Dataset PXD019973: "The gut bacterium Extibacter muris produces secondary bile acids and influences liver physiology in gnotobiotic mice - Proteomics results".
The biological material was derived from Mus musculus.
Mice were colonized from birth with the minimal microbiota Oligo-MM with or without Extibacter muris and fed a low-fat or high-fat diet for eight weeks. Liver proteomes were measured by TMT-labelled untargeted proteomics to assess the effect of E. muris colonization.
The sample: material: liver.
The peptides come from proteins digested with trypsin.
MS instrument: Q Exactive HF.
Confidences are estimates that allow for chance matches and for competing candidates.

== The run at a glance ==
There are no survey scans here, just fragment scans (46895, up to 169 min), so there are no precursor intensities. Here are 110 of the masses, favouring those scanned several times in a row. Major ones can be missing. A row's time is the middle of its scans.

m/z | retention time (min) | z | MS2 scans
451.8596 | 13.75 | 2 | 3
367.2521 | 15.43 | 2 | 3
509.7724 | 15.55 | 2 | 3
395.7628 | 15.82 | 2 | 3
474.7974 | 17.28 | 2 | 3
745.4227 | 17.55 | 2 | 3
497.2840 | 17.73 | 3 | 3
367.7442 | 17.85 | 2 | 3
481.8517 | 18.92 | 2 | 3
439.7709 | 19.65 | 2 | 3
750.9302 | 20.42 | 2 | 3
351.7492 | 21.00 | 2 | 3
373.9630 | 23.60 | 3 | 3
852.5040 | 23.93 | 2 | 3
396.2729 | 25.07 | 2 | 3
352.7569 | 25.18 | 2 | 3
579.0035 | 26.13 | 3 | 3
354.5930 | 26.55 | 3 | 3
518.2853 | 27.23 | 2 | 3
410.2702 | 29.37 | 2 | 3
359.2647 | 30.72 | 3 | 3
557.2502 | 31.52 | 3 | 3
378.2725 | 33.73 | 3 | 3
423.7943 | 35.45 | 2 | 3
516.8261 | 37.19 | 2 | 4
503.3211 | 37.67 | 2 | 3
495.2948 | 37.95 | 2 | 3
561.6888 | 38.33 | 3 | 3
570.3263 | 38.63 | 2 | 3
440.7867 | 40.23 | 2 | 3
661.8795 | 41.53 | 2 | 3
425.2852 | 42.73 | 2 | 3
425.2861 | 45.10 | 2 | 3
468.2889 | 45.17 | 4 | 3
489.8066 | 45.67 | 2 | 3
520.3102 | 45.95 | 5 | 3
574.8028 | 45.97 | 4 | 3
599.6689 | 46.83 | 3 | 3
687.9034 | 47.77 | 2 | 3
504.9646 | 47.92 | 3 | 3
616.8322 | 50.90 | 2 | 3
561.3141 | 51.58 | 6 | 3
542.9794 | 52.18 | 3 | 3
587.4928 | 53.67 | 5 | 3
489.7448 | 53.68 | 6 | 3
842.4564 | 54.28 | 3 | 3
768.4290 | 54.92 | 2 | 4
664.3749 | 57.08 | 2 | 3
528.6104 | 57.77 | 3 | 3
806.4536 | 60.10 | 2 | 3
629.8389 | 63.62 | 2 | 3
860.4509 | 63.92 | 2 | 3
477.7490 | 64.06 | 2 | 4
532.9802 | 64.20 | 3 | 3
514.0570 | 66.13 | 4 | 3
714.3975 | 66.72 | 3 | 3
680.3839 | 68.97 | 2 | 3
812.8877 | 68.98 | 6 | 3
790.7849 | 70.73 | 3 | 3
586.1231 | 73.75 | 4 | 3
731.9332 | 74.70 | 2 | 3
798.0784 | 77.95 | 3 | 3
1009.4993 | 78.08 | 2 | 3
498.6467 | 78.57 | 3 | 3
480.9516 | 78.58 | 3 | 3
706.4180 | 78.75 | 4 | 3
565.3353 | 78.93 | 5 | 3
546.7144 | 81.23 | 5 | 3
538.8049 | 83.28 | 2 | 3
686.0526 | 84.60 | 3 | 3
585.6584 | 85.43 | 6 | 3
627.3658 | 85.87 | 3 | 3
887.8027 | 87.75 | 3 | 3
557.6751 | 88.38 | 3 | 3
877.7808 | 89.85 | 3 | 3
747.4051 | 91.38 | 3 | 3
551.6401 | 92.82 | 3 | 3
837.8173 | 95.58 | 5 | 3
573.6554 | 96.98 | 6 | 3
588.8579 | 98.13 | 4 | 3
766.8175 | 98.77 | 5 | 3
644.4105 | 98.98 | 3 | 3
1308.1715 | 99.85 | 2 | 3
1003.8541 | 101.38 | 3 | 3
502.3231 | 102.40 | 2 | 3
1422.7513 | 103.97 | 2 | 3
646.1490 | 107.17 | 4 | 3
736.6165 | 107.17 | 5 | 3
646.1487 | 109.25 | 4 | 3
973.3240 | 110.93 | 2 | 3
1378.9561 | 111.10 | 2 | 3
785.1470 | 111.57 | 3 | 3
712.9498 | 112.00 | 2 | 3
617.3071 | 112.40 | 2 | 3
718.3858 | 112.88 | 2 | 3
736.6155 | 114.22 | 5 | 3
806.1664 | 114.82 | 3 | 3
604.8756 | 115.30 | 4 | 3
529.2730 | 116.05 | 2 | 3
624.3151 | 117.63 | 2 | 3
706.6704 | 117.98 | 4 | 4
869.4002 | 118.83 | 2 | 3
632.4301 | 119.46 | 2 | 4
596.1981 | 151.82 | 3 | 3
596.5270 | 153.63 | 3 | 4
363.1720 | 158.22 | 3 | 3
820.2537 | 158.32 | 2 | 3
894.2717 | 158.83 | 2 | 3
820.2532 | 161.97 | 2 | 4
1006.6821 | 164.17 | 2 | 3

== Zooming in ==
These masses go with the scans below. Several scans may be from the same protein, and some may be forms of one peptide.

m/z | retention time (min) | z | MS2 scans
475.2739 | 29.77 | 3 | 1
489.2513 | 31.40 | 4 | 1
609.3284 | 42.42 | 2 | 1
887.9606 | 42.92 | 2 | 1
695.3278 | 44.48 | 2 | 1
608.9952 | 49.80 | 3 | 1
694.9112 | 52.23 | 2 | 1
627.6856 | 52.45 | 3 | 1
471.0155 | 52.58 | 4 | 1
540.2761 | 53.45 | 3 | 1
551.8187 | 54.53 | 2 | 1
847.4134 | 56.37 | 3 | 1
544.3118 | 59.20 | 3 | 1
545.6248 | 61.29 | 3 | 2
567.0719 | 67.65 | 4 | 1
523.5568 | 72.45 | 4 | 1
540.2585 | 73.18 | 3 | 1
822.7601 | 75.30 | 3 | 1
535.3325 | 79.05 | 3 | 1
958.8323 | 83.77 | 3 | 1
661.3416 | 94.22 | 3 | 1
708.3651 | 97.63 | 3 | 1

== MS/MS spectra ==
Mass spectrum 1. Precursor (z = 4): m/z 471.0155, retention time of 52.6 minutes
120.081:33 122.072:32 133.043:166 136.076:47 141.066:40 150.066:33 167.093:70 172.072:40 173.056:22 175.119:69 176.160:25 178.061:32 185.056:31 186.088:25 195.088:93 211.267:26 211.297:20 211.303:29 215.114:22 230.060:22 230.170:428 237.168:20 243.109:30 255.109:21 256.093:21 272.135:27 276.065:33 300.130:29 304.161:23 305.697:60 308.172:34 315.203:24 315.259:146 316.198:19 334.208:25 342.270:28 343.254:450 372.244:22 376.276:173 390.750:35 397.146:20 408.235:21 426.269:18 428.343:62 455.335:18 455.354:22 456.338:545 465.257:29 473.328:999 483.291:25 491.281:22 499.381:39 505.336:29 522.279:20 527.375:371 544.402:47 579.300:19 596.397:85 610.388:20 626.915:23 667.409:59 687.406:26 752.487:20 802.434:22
Plausible peptides: {"[+229.1629]-IIAC[+57.0215]DGGGGALGHPK[+229.1629]": "99%"}
Protein: NADH dehydrogenase [ubiquinone] iron-sulfur protein 6, mitochondrial (Ndufs6, P52503)
What each peak is: 473.328 y2, 456.338 b2, 343.254 b1, 230.170 cleaved tag, 527.375 b3, 376.276 y1, 133.043 imm. C(cam), 315.259 a1, 195.088 internal-GH, 167.093 internal-GH-CO, 428.343 a2, 305.697 y3^2+, 667.409 y4, 172.072 internal-GGG, 499.381 a3, 390.750 y5^2+, 308.172 internal-LGH, 276.065 internal-C[+57.0215]D, 243.109 internal-GGGA, 687.406 b4, 483.291 y8^2+, 334.208 y4^2+, 186.088 internal-GGA, 173.056 internal-DG, 802.434 b5, 237.168 y2^2+, 610.388 y3, 426.269 y6^2+

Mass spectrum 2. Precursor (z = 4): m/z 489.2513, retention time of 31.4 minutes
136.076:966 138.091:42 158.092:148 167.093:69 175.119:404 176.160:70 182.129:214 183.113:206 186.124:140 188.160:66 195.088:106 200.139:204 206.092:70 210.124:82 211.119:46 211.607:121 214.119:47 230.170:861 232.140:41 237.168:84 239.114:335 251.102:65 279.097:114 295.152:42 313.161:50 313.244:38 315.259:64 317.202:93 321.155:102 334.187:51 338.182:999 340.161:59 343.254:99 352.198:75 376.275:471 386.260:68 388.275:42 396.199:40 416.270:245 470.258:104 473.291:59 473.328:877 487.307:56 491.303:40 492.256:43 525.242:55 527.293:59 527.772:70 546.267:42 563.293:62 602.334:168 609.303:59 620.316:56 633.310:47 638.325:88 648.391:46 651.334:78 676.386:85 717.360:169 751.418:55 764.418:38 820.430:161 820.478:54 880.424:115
Plausible peptides: {"ITHTGQVYDEK[+229.1629]DYR": "99%"}
Protein: NADH dehydrogenase [ubiquinone] iron-sulfur protein 6, mitochondrial (Ndufs6, P52503)
What each peak is: 338.182 y2, 136.076 imm. Y, 230.170 cleaved tag, 175.119 y1, 717.360 internal-DEK[+229.1629]D, 602.334 internal-DEK[+229.1629], 158.092 y1-NH3, 470.258 y5^2+, 321.155 y2-NH3, 638.325 b6, 352.198 b3, 527.772 y6^2+, 340.161 internal-THT, 609.303 y7^2+, 620.316 b6-H2O, 334.187 b3-H2O, 492.256 b5-H2O

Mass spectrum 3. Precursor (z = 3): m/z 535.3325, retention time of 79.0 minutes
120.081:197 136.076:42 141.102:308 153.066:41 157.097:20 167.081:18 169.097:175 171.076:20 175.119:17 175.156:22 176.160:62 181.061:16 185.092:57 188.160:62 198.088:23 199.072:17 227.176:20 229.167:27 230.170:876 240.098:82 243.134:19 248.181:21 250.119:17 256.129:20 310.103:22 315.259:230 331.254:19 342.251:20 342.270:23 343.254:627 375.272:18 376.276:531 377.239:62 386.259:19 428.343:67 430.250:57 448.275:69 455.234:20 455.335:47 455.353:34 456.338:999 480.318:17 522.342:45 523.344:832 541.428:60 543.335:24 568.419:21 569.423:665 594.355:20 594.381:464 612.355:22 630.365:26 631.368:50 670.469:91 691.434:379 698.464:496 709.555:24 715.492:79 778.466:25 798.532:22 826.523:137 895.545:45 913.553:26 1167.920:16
Plausible peptides: {"[+229.1629]-IILEQSPAFK[+229.1629]": "99%"}
Protein: Peroxisomal coenzyme A diphosphatase NUDT7 (Nudt7, Q99P30)
What each peak is: 456.338 b2, 230.170 cleaved tag, 523.344 y2, 569.423 b3, 343.254 b1, 376.276 y1, 698.464 b4, 594.381 y3, 691.434 y4, 141.102 internal-PA-CO, 315.259 a1, 120.081 imm. F, 169.097 internal-PA, 826.523 b5, 670.469 a4, 428.343 a2, 541.428 a3, 185.092 internal-SP, 631.368 y9^2+, 895.545 b6-H2O, 913.553 b6, 778.466 y5, 798.532 a5, 227.176 internal-IL, 256.129 internal-SPA, 157.097 internal-SP-CO, 243.134 internal-LE, 167.081 internal-SP-H2O

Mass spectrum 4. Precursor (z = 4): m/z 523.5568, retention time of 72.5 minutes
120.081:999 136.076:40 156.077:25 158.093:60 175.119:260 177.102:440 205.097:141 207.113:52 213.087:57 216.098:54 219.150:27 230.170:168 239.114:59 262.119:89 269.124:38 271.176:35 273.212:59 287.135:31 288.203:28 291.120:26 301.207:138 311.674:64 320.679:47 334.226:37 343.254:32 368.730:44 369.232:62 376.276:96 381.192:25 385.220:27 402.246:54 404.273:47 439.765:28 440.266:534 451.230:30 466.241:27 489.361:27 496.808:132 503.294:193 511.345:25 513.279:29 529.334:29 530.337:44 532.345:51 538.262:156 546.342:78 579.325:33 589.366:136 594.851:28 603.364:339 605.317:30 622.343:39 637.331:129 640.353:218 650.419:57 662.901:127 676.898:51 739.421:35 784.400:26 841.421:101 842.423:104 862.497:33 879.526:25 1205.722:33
Plausible peptides: {"[+229.1629]-APIRPDIVNFVHTNLR": "99%"}
Protein: Large ribosomal subunit protein uL4 (Rpl4, Q9D8E6)
What each peak is: 120.081 imm. F, 440.266 b6^2+, 603.364 b9^2+, 175.119 y1, 640.353 y5, 503.294 y4, 230.170 cleaved tag, 301.207 b1, 496.808 b7^2+, 262.119 internal-NF, 546.342 b8^2+, 311.674 y5-H2O^2+, 158.093 y1-NH3, 273.212 a1, 239.114 internal-HT, 650.419 b4-NH3, 213.087 internal-PD, 216.098 internal-TN, 402.246 y3, 676.898 b10^2+, 320.679 y5^2+, 622.343 y5-H2O, 334.226 b4^2+, 271.176 y2-NH3, 739.421 y6, 862.497 b6-NH3, 579.325 internal-PIRPD, 1205.722 b9, 288.203 y2, 594.851 b9-NH3^2+, 466.241 internal-HTNL, 385.220 y3-NH3, 879.526 b6, 511.345 b3

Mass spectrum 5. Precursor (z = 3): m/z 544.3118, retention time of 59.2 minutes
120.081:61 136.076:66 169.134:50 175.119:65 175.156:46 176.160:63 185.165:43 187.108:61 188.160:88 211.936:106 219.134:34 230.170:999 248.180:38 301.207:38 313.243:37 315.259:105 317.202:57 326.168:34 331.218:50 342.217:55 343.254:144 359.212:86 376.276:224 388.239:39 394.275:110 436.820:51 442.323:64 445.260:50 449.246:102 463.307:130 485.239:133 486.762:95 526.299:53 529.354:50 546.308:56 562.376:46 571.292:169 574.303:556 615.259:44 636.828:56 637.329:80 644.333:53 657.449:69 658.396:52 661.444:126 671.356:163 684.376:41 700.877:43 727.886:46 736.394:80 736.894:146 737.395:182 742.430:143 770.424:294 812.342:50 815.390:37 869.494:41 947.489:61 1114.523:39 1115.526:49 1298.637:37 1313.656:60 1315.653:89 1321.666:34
Plausible peptides: unknown

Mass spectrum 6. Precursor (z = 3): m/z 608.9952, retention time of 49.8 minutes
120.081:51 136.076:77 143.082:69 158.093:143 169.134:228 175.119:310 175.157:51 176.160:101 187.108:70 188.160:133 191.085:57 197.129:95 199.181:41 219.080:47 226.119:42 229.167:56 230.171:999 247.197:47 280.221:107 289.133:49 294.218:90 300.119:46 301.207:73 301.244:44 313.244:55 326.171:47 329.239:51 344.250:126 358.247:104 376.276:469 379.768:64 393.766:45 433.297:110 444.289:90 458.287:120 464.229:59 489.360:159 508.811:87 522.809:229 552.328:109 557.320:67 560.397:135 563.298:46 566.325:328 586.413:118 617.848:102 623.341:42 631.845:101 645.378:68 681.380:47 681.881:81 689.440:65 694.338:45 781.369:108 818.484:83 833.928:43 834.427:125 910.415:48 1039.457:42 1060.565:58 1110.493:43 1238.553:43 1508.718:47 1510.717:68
Plausible peptides: {"[+229.1629]-K[+229.1629]QAEESMVASMR": "99%"}
Protein: ADP-ribosylation factor GTPase-activating protein 2 (Arfgap2, Q99K28)
What each peak is: 230.171 cleaved tag, 566.325 b6^2+, 175.119 y1, 522.809 b5^2+, 158.093 y1-NH3, 458.287 b4^2+, 781.369 y7, 358.247 b2^2+, 631.845 b7^2+, 294.218 b1^2+, 557.320 b6-H2O^2+, 464.229 y4, 289.133 y2-NH3, 910.415 y8, 681.380 b8^2+, 563.298 y5, 694.338 y6, 393.766 b3^2+, 1110.493 y10, 1238.553 y11, 1039.457 y9

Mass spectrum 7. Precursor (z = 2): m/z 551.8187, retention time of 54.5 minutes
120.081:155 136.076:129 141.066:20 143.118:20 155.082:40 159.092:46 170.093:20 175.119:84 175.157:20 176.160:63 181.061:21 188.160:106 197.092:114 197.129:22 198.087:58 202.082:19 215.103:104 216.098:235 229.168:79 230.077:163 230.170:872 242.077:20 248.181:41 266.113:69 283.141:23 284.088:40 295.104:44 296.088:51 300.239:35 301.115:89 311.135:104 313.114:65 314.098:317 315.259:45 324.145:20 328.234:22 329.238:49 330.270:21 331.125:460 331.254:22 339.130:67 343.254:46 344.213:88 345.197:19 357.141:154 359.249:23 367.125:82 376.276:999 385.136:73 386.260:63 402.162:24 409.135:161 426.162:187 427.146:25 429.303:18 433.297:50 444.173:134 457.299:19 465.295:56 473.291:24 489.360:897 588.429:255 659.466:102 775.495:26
Plausible peptides: {"[+42.0106]-ATNDAVLK[+229.1629]": "99%"}
Protein: Aminoacyl tRNA synthase complex-interacting multifunctional protein 1 (Aimp1, P31230)
What each peak is: 376.276 y1, 489.360 y2, 230.170 cleaved tag, 331.125 internal-TND, 588.429 y3, 426.162 b4-H2O, 444.173 b4, 197.092 b2-H2O, 215.103 b2, 311.135 b3-H2O, 659.466 y4, 301.115 internal-NDA, 313.114 internal-TND-H2O, 427.146 b4-NH3, 402.162 internal-TNDA, 359.249 y1-NH3

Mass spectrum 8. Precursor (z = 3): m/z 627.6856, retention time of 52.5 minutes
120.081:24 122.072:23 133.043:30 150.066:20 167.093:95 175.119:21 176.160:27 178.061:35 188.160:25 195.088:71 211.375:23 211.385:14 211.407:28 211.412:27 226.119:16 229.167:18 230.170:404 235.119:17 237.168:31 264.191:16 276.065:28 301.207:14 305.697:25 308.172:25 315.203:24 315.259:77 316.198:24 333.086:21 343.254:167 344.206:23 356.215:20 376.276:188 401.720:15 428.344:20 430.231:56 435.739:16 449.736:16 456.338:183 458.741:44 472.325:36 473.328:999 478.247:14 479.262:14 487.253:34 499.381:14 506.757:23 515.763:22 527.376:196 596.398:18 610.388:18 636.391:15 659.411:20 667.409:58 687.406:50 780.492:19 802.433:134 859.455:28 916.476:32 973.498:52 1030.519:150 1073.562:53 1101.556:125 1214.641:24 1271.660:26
Same neutral mass as scan 1, in a different charge state and at about the same time. Shared peaks include scan 1's b4, b5, y1, y2, y2^2+, y3, y3^2+ and y4.
Plausible peptides: {"[+229.1629]-IIAC[+57.0215]DGGGGALGHPK[+229.1629]": "99%"}
Protein: NADH dehydrogenase [ubiquinone] iron-sulfur protein 6, mitochondrial (Ndufs6, P52503)
What each peak is: 473.328 y2, 230.170 cleaved tag, 527.376 b3, 376.276 y1, 456.338 b2, 343.254 b1, 1030.519 b9, 802.433 b5, 1101.556 b10, 167.093 internal-GH-CO, 315.259 a1, 195.088 internal-GH, 667.409 y4, 1073.562 a10, 973.498 b8, 687.406 b4, 916.476 b7, 237.168 y2^2+, 133.043 imm. C(cam), 276.065 internal-C[+57.0215]D, 859.455 b6, 1271.660 b12, 305.697 y3^2+, 308.172 internal-LGH, 1214.641 b11, 333.086 internal-C[+57.0215]DG, 659.411 a4, 428.344 a2, 780.492 y5, 610.388 y3, 235.119 internal-HP, 499.381 a3

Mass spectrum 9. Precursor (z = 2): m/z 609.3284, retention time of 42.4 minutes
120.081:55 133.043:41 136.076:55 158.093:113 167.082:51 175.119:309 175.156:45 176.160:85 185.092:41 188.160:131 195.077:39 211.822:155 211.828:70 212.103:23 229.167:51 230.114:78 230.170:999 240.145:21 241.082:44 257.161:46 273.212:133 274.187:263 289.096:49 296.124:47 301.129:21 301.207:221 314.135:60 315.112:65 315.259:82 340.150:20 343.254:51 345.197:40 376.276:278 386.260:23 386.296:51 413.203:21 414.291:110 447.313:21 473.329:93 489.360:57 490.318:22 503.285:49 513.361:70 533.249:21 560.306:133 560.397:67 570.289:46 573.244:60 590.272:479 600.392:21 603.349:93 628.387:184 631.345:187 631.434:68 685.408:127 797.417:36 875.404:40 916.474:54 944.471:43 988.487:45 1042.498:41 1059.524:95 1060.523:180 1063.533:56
Plausible peptides: {"[+229.1629]-LC[+57.0215]GAPSEVR": "99%"}
Protein: 182 kDa tankyrase-1-binding protein (Tnks1bp1, P58871)
What each peak is: 230.170 cleaved tag, 175.119 y1, 274.187 y2, 631.345 b4, 560.306 b3, 158.093 y1-NH3, 603.349 a4, 315.259 a1, 314.135 internal-PSE, 916.474 a7, 343.254 b1, 289.096 internal-C[+57.0215]GA, 503.285 b2, 296.124 internal-PSE-H2O, 570.289 y5-NH3, 257.161 y2-NH3, 944.471 b7, 133.043 imm. C(cam), 875.404 y8, 797.417 b6-H2O, 413.203 internal-PSEV

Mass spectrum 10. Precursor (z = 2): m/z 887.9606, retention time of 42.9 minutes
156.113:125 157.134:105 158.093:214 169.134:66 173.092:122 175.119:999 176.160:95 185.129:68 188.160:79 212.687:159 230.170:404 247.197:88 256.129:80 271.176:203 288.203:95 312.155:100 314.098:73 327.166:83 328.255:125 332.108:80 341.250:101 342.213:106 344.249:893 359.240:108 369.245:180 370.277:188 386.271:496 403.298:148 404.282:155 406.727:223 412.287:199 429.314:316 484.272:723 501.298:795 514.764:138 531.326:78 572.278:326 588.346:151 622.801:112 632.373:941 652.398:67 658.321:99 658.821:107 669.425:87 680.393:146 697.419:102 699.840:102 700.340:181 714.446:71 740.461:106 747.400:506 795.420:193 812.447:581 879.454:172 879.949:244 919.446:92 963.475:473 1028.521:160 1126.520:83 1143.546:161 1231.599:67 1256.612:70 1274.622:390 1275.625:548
Plausible peptides: {"[+229.1629]-RDPVDTDDTATALR": "99%"}
Protein: Peroxisomal coenzyme A diphosphatase NUDT7 (Nudt7, Q99P30)
What each peak is: 175.119 y1, 632.373 y6, 501.298 b2, 484.272 b2-NH3, 812.447 b5, 1275.625 y12 isotope, 747.400 y7, 386.271 b1, 963.475 y9, 230.170 cleaved tag, 1274.622 y12, 572.278 b8^2+, 879.949 precursor-NH3^2+ isotope, 158.093 y1-NH3, 271.176 y2-NH3, 795.420 b5-NH3, 879.454 precursor-NH3^2+, 1143.546 b8, 1028.521 b7, 680.393 b4-NH3, 514.764 b7^2+, 173.092 internal-TA, 622.801 b9^2+, 359.240 y3, 658.821 b10^2+ isotope, 342.213 y3-NH3, 157.134 internal-AL-CO, 699.840 b11-H2O^2+, 697.419 b4, 312.155 internal-DPV, 658.321 b10^2+, 288.203 y2, 669.425 a4, 1126.520 b8-NH3, 332.108 internal-DTD, 531.326 y5, 314.098 internal-DTD-H2O, 1256.612 y12-H2O, 185.129 internal-AL

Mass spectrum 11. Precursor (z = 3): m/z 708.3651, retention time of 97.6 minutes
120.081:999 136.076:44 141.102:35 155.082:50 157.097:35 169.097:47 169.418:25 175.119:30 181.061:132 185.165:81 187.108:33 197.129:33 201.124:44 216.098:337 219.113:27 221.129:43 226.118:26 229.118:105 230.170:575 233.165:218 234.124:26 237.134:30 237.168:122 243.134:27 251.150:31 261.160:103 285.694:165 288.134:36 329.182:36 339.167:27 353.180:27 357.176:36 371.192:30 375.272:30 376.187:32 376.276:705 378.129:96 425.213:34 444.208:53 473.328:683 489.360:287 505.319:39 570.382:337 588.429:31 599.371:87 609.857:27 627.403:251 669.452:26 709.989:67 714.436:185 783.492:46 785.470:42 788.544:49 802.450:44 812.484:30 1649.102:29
Plausible peptides: {"SQLDLFDDVGTFASGPPK[+229.1629]": "99%"}
Protein: ADP-ribosylation factor GTPase-activating protein 2 (Arfgap2, Q99K28)
What each peak is: 120.081 imm. F, 376.276 y1, 473.328 y2, 230.170 cleaved tag, 216.098 b2, 570.382 y3, 627.403 y4, 233.165 internal-LF-CO, 714.436 y5, 285.694 y3^2+, 237.168 y2^2+, 229.118 internal-LD, 261.160 internal-LF, 378.129 internal-FDD, 444.208 b4, 155.082 internal-GP, 201.124 internal-LD-CO, 785.470 y6, 329.182 b3, 357.176 internal-QLD, 157.097 internal-VG, 376.187 internal-DLF, 219.113 internal-FA, 339.167 internal-SGPP

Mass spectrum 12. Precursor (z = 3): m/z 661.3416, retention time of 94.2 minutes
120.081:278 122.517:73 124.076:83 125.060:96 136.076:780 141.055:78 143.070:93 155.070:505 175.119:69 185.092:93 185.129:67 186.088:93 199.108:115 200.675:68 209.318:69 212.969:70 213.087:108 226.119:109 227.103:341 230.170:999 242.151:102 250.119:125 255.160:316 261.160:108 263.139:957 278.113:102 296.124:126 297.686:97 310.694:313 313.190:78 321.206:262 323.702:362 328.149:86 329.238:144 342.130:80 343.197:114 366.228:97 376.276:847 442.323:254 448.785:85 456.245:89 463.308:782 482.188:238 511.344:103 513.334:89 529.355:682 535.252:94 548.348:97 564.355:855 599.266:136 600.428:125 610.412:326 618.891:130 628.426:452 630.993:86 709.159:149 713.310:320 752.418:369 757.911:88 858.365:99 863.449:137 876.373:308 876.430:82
Plausible peptides: {"DPETGVNYLIQGMTSK[+229.1629]": "99%"}
Protein: Peroxisomal coenzyme A diphosphatase NUDT7 (Nudt7, Q99P30)
What each peak is: 230.170 cleaved tag, 564.355 y3, 376.276 y1, 463.308 y2, 136.076 imm. Y, 752.418 y5, 713.310 b7, 876.373 b8, 482.188 b5-H2O, 863.449 y6-NH3, 599.266 b6, 213.087 b2, 858.365 b8-H2O, 185.092 a2, 328.149 internal-PET, 342.130 b3

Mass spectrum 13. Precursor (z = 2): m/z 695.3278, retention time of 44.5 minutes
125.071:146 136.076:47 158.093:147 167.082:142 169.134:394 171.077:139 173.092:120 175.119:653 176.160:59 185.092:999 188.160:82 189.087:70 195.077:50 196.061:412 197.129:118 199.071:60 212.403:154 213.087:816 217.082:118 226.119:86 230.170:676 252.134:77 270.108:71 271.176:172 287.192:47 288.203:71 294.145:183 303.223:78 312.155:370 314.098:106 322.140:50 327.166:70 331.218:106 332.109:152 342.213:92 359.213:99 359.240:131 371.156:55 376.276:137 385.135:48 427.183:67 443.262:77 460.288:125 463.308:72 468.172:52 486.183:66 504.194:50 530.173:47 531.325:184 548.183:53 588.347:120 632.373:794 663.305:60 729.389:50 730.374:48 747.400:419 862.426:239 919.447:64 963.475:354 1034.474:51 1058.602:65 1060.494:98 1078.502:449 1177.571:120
Relative to scan 10, the neutral mass is about 385.27 Da lighter. Recurring here: that scan's y1, y2, y3, y5, y6, y7 and y9. Shifted by that mass: that scan's b4 to 312.155 (b3 here), b5 to 427.183 (b4 here).
Plausible peptides: {"DPVDTDDTATALR": "99%"}
Protein: Peroxisomal coenzyme A diphosphatase NUDT7 (Nudt7, Q99P30)
What each peak is: 185.092 a2, 213.087 b2, 632.373 y6, 175.119 y1, 1078.502 y10, 747.400 y7, 169.134 internal-PV-CO, 312.155 b3, 963.475 y9, 862.426 y8, 531.325 y5, 294.145 b3-H2O, 271.176 y2-NH3, 332.109 internal-DTD, 158.093 y1-NH3, 359.240 y3, 460.288 y4, 1177.571 y11, 173.092 internal-TA, 197.129 internal-PV, 217.082 internal-DT, 314.098 internal-DTD-H2O, 1060.494 y10-H2O, 342.213 y3-NH3, 443.262 y4-NH3, 288.203 y2, 189.087 internal-DT-CO, 427.183 b4, 199.071 internal-DT-H2O, 195.077 b2-H2O, 729.389 y7-H2O, 730.374 y7-NH3

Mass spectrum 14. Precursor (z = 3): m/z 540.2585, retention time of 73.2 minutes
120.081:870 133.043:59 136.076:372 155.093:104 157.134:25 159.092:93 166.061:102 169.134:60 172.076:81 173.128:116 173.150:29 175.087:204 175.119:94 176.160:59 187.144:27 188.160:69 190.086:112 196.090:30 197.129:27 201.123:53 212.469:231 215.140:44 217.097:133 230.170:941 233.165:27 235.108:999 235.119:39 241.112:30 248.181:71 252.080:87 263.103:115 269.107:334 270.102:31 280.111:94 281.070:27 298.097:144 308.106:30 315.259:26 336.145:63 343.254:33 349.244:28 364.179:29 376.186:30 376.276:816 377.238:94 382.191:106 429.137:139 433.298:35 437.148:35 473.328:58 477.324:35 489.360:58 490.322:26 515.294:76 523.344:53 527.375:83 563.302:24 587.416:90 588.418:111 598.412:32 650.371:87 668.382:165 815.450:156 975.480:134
Plausible peptides: {"DFIMHC[+57.0215]FEYK[+229.1629]": "99%"}
Protein: Peroxisomal coenzyme A diphosphatase NUDT7 (Nudt7, Q99P30)
What each peak is: 235.108 a2, 230.170 cleaved tag, 120.081 imm. F, 376.276 y1, 136.076 imm. Y, 269.107 internal-MH, 668.382 y3, 815.450 y4, 298.097 internal-HC[+57.0215], 429.137 internal-MHC[+57.0215], 975.480 y5, 263.103 b2, 382.191 internal-IMH, 280.111 internal-C[+57.0215]F-CO, 650.371 y3-H2O, 133.043 imm. C(cam), 437.148 internal-C[+57.0215]FE, 270.102 internal-HC[+57.0215]-CO, 241.112 internal-MH-CO, 376.186 b3, 308.106 internal-C[+57.0215]F

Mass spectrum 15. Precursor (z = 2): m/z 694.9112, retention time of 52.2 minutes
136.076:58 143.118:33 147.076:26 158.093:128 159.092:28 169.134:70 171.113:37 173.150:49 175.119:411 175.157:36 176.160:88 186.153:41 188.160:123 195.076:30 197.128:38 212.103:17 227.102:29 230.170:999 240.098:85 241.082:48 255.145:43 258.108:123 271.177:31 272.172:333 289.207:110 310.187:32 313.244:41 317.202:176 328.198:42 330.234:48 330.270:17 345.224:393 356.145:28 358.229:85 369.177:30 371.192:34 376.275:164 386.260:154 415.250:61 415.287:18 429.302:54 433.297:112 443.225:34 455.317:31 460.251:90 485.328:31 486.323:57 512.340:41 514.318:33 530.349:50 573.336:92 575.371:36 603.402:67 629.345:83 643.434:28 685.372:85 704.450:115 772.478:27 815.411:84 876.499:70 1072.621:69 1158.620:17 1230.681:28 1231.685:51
Plausible peptides: {"[+229.1629]-SPVGDTGLGK[+229.1629]": "99%"}
Protein: 182 kDa tankyrase-1-binding protein (Tnks1bp1, P58871)
What each peak is: 230.170 cleaved tag, 317.202 b1, 376.275 y1, 386.260 a2, 704.450 y5, 433.297 y2, 289.207 a1, 685.372 b5, 876.499 y7, 1072.621 y9, 603.402 y4, 485.328 a3, 369.177 internal-PVGD, 415.287 y2-H2O

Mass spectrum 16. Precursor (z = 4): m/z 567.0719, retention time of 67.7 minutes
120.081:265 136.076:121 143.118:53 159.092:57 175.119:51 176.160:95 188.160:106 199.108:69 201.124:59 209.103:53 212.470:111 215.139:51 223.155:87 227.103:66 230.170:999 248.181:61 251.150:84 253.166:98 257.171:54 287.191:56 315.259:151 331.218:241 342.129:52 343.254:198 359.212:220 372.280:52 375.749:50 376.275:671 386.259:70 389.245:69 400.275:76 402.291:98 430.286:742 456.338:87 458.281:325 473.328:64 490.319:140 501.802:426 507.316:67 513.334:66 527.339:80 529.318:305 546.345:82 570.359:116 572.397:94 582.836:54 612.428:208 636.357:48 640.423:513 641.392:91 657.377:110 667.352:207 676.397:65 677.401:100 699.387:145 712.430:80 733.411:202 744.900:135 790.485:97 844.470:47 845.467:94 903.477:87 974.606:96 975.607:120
Plausible peptides: {"[+229.1629]-TVPLHLEEDIRPEMK[+229.1629]": "99%"}
Protein: Acyl-CoA desaturase 1 (Scd1, P13516)
What each peak is: 230.170 cleaved tag, 430.286 b2, 376.275 y1, 640.423 b4, 501.802 y6^2+, 331.218 b1, 612.428 a4, 733.411 y4, 744.900 y10^2+, 402.291 a2, 527.339 b3, 389.245 b5^2+, 507.316 y2, 636.357 y3

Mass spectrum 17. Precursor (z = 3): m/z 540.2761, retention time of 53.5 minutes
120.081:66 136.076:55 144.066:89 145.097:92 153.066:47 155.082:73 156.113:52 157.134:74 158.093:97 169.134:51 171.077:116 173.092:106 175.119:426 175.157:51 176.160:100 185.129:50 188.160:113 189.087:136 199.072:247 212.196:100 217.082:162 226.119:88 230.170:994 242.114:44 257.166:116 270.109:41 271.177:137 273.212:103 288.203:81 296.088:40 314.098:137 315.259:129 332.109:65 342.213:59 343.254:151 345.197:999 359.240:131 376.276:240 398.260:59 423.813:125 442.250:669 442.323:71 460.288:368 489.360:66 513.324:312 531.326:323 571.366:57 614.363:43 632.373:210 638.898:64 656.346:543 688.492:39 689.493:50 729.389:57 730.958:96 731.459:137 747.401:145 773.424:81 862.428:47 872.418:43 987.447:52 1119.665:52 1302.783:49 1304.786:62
Compared with scan 13, the neutral mass is about 229.17 Da heavier. Shared peaks include scan 13's y1, y2, y3, y4, y5, y6, y7 and y8. Moved by the same mass: scan 13's b2 to 442.250, b4 to 656.346.
Plausible peptides: {"[+229.1629]-DPVDTDDTATALR": "99%"}
Protein: Peroxisomal coenzyme A diphosphatase NUDT7 (Nudt7, Q99P30)
What each peak is: 345.197 b1, 230.170 cleaved tag, 442.250 b2, 656.346 b4, 175.119 y1, 460.288 y4, 531.326 y5, 513.324 a3, 199.072 internal-DT-H2O, 632.373 y6, 217.082 internal-DT, 747.401 y7, 314.098 internal-DTD-H2O, 271.177 y2-NH3, 189.087 internal-DT-CO, 359.240 y3, 173.092 internal-TA, 158.093 y1-NH3, 145.097 internal-TA-CO, 288.203 y2, 157.134 internal-AL-CO, 155.082 internal-TA-H2O, 332.109 internal-DTD, 342.213 y3-NH3, 729.389 y7-H2O, 987.447 b7, 185.129 internal-AL, 862.428 y8, 872.418 b6, 614.363 y6-H2O

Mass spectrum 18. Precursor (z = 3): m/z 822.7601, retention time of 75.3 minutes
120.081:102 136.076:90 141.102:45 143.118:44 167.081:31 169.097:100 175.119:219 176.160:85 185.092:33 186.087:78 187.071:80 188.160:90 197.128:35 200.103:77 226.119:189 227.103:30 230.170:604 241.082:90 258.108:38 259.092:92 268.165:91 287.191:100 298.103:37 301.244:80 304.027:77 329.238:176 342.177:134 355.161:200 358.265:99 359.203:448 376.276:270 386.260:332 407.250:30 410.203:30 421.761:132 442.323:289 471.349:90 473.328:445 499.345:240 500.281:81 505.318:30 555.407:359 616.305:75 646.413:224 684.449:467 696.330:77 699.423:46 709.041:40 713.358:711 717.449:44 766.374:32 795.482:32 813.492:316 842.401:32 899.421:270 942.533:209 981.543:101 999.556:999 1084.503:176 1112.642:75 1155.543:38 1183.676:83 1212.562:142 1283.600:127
Plausible peptides: {"[+229.1629]-VLLEEEGLAAGAGQGEPQEPSR": "99%"}
Protein: 182 kDa tankyrase-1-binding protein (Tnks1bp1, P58871)
What each peak is: 999.556 b7, 713.358 y6, 230.170 cleaved tag, 684.449 b4, 359.203 y3, 555.407 b3, 813.492 b5, 442.323 b2, 899.421 y8, 175.119 y1, 942.533 b6, 355.161 internal-EPQ, 226.119 internal-PQ, 1084.503 y10, 329.238 b1, 1212.562 y12, 342.177 y3-NH3, 1283.600 y13, 981.543 b7-H2O, 259.092 internal-EE, 241.082 internal-EE-H2O, 1183.676 b9, 301.244 a1, 187.071 internal-EG, 186.087 internal-GQ, 696.330 y6-NH3, 200.103 internal-AAG, 1112.642 b8, 616.305 y5, 258.108 internal-QE, 1155.543 y11, 185.092 internal-PS, 842.401 y7, 795.482 b5-H2O, 167.081 internal-PS-H2O, 227.103 internal-EP

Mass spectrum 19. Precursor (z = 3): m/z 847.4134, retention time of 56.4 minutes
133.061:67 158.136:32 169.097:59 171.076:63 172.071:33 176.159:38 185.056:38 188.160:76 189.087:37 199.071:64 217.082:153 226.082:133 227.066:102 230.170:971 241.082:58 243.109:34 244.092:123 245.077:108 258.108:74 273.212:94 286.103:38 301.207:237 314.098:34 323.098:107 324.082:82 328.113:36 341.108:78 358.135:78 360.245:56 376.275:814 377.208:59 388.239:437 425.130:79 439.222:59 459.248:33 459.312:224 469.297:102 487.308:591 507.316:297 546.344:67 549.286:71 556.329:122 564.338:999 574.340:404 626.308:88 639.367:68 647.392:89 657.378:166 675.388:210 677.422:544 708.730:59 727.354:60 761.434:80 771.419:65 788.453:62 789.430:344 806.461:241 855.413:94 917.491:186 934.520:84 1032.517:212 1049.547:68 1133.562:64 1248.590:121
Plausible peptides: {"[+229.1629]-ASVSTNQDTDENDQELGMK[+229.1629]": "99%"}
Protein: 182 kDa tankyrase-1-binding protein (Tnks1bp1, P58871)
What each peak is: 564.338 y3, 230.170 cleaved tag, 376.275 y1, 487.308 b3, 677.422 y4, 388.239 b2, 574.340 b4, 789.430 b6, 507.316 y2, 806.461 y5, 301.207 b1, 459.312 a3, 1032.517 b8, 675.388 b5, 917.491 b7, 657.378 b5-H2O, 217.082 internal-DT, 244.092 internal-QD, 556.329 b4-H2O, 1248.590 b10, 245.077 internal-DE, 469.297 b3-H2O, 227.066 internal-DE-H2O, 273.212 a1, 647.392 a5, 934.520 y6, 761.434 a6, 358.135 internal-NQD, 258.108 internal-QE, 1049.547 y7, 546.344 a4, 771.419 b6-H2O, 1133.562 b9, 199.071 internal-DT-H2O, 171.076 internal-ST-H2O, 788.453 y5-H2O, 360.245 a2, 189.087 internal-ST, 243.109 internal-NQ, 459.248 y6-NH3^2+

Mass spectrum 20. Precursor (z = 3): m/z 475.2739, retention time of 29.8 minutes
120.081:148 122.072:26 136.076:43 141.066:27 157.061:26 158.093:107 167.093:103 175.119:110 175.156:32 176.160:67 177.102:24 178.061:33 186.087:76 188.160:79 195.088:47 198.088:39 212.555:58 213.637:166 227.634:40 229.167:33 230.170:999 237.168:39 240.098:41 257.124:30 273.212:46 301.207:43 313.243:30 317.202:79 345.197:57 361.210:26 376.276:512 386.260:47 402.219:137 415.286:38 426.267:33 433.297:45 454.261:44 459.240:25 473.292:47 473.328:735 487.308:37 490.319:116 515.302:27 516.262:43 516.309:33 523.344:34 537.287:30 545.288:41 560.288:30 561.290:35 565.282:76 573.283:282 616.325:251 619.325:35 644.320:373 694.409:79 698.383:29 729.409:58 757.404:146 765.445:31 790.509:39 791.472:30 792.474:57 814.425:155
Relative to scan 1, the neutral mass is about 457.23 Da lighter. Shared peaks include scan 1's y1, y2, y2^2+ and y6^2+. Shifted by that mass: that scan's b5 to 345.197 (b1 here).
Plausible peptides: {"[+229.1629]-DGGGGALGHPK[+229.1629]": "99%"}
Protein: NADH dehydrogenase [ubiquinone] iron-sulfur protein 6, mitochondrial (Ndufs6, P52503)
What each peak is: 230.170 cleaved tag, 473.328 y2, 376.276 y1, 644.320 b6, 573.283 b5, 616.325 a6, 814.425 b8, 757.404 b7, 402.219 b2, 167.093 internal-GH-CO, 317.202 a1, 186.087 internal-GGA, 729.409 a7, 345.197 b1, 195.088 internal-GH, 516.262 b4, 545.288 a5, 237.168 y2^2+, 426.267 y6^2+, 459.240 b3

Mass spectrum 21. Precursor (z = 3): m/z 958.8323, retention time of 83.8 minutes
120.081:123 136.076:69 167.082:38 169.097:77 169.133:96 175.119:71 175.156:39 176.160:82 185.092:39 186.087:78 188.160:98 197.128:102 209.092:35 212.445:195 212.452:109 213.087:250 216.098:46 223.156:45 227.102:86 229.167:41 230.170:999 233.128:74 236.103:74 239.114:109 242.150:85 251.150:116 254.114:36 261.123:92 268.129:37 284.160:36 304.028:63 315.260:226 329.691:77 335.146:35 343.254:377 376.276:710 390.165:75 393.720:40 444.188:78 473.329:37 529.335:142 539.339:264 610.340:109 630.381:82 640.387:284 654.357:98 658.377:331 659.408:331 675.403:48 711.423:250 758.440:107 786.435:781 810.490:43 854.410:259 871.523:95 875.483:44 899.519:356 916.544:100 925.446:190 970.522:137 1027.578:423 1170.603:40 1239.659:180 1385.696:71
Plausible peptides: {"[+229.1629]-IWEQIQPDLHTNAEC[+57.0215]VATYK[+229.1629]": "99%"}
Protein: Aminoacyl tRNA synthase complex-interacting multifunctional protein 1 (Aimp1, P31230)
What each peak is: 230.170 cleaved tag, 786.435 b4, 376.276 y1, 1027.578 b6, 343.254 b1, 899.519 b5, 658.377 b3, 640.387 y3, 539.339 y2, 711.423 y4, 213.087 internal-PD, 315.260 a1, 1239.659 b8, 529.335 b2, 970.522 y6, 251.150 internal-LH, 239.114 internal-HT, 758.440 a4, 871.523 a5, 242.150 internal-QI, 630.381 a3, 186.087 internal-NA, 444.188 internal-WEQ, 1385.696 y10, 136.076 imm. Y, 216.098 internal-TN, 223.156 internal-LH-CO, 810.490 y5, 1170.603 y8, 185.092 internal-PD-CO

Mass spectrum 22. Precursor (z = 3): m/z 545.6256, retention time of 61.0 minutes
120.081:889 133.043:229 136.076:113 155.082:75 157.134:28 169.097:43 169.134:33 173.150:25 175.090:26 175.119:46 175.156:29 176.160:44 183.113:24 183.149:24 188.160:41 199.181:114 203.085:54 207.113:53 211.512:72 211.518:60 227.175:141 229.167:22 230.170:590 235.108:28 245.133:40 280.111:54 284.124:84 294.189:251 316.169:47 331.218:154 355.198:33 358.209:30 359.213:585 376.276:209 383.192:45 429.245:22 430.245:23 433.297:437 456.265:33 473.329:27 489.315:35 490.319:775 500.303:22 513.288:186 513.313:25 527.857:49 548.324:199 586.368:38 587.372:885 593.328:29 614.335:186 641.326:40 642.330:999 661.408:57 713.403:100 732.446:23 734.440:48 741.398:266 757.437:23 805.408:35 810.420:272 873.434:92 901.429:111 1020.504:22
Plausible peptides: {"[+229.1629]-EPGEVC[+57.0215]FPGGK[+229.1629]": "99%"}
Protein: Peroxisomal coenzyme A diphosphatase NUDT7 (Nudt7, Q99P30)
What each peak is: 642.330 b4, 120.081 imm. F, 587.372 y4, 490.319 y3, 230.170 cleaved tag, 359.213 b1, 433.297 y2, 741.398 b5, 294.189 y4^2+, 133.043 imm. C(cam), 376.276 y1, 614.335 a4, 513.288 b3, 331.218 a1, 901.429 b6, 713.403 a5, 873.434 a6, 284.124 internal-PGE, 155.082 internal-PG, 734.440 y5, 383.192 internal-PGEV, 456.265 b2

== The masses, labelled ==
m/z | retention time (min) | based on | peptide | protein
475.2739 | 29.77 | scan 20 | [+229.1629]-DGGGGALGHPK[+229.1629] | Ndufs6
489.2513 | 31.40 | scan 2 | ITHTGQVYDEK[+229.1629]DYR | Ndufs6
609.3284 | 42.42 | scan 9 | [+229.1629]-LC[+57.0215]GAPSEVR | Tnks1bp1
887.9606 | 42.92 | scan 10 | [+229.1629]-RDPVDTDDTATALR | Nudt7
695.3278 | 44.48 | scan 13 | DPVDTDDTATALR | Nudt7
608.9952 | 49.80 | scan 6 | [+229.1629]-K[+229.1629]QAEESMVASMR | Arfgap2
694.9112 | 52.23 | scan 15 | [+229.1629]-SPVGDTGLGK[+229.1629] | Tnks1bp1
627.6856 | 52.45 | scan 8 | [+229.1629]-IIAC[+57.0215]DGGGGALGHPK[+229.1629] | Ndufs6
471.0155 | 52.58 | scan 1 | [+229.1629]-IIAC[+57.0215]DGGGGALGHPK[+229.1629] | Ndufs6
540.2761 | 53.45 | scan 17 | [+229.1629]-DPVDTDDTATALR | Nudt7
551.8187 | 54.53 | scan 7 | [+42.0106]-ATNDAVLK[+229.1629] | Aimp1
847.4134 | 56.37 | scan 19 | [+229.1629]-ASVSTNQDTDENDQELGMK[+229.1629] | Tnks1bp1
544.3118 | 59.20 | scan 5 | no label | -
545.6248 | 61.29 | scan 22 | [+229.1629]-EPGEVC[+57.0215]FPGGK[+229.1629] | Nudt7
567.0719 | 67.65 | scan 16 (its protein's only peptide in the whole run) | [+229.1629]-TVPLHLEEDIRPEMK[+229.1629] | Scd1 (rests on one peptide)
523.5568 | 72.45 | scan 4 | [+229.1629]-APIRPDIVNFVHTNLR | Rpl4
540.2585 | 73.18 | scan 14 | DFIMHC[+57.0215]FEYK[+229.1629] | Nudt7
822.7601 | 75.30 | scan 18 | [+229.1629]-VLLEEEGLAAGAGQGEPQEPSR | Tnks1bp1
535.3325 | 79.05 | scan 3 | [+229.1629]-IILEQSPAFK[+229.1629] | Nudt7
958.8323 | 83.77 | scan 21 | [+229.1629]-IWEQIQPDLHTNAEC[+57.0215]VATYK[+229.1629] | Aimp1
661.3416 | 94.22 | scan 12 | DPETGVNYLIQGMTSK[+229.1629] | Nudt7
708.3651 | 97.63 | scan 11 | SQLDLFDDVGTFASGPPK[+229.1629] | Arfgap2

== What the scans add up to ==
- Scans 1, 2, 8 and 20: 3 peptides of NADH dehydrogenase [ubiquinone] iron-sulfur protein 6, mitochondrial (Ndufs6, P52503). These scans cover residues 31-44 and 76-90 of its 116 residues.
- Scans 3, 10, 12, 13, 14, 17 and 22: 6 peptides of Peroxisomal coenzyme A diphosphatase NUDT7 (Nudt7, Q99P30). These scans cover residues 67-91, 169-194 and 202-211 of its 236 residues.
- Scans 6 and 11: 2 peptides of ADP-ribosylation factor GTPase-activating protein 2 (Arfgap2, Q99K28). These scans cover residues 263-274 and 339-356 of its 520 residues.
- Scans 7 and 21: 2 peptides of Aminoacyl tRNA synthase complex-interacting multifunctional protein 1 (Aimp1, P31230). These scans cover residues 2-9 and 268-287 of its 310 residues.
- Scans 9, 15, 18 and 19: 4 peptides of 182 kDa tankyrase-1-binding protein (Tnks1bp1, P58871). These scans cover residues 763-772, 886-904, 1345-1353 and 1470-1491 of its 1720 residues.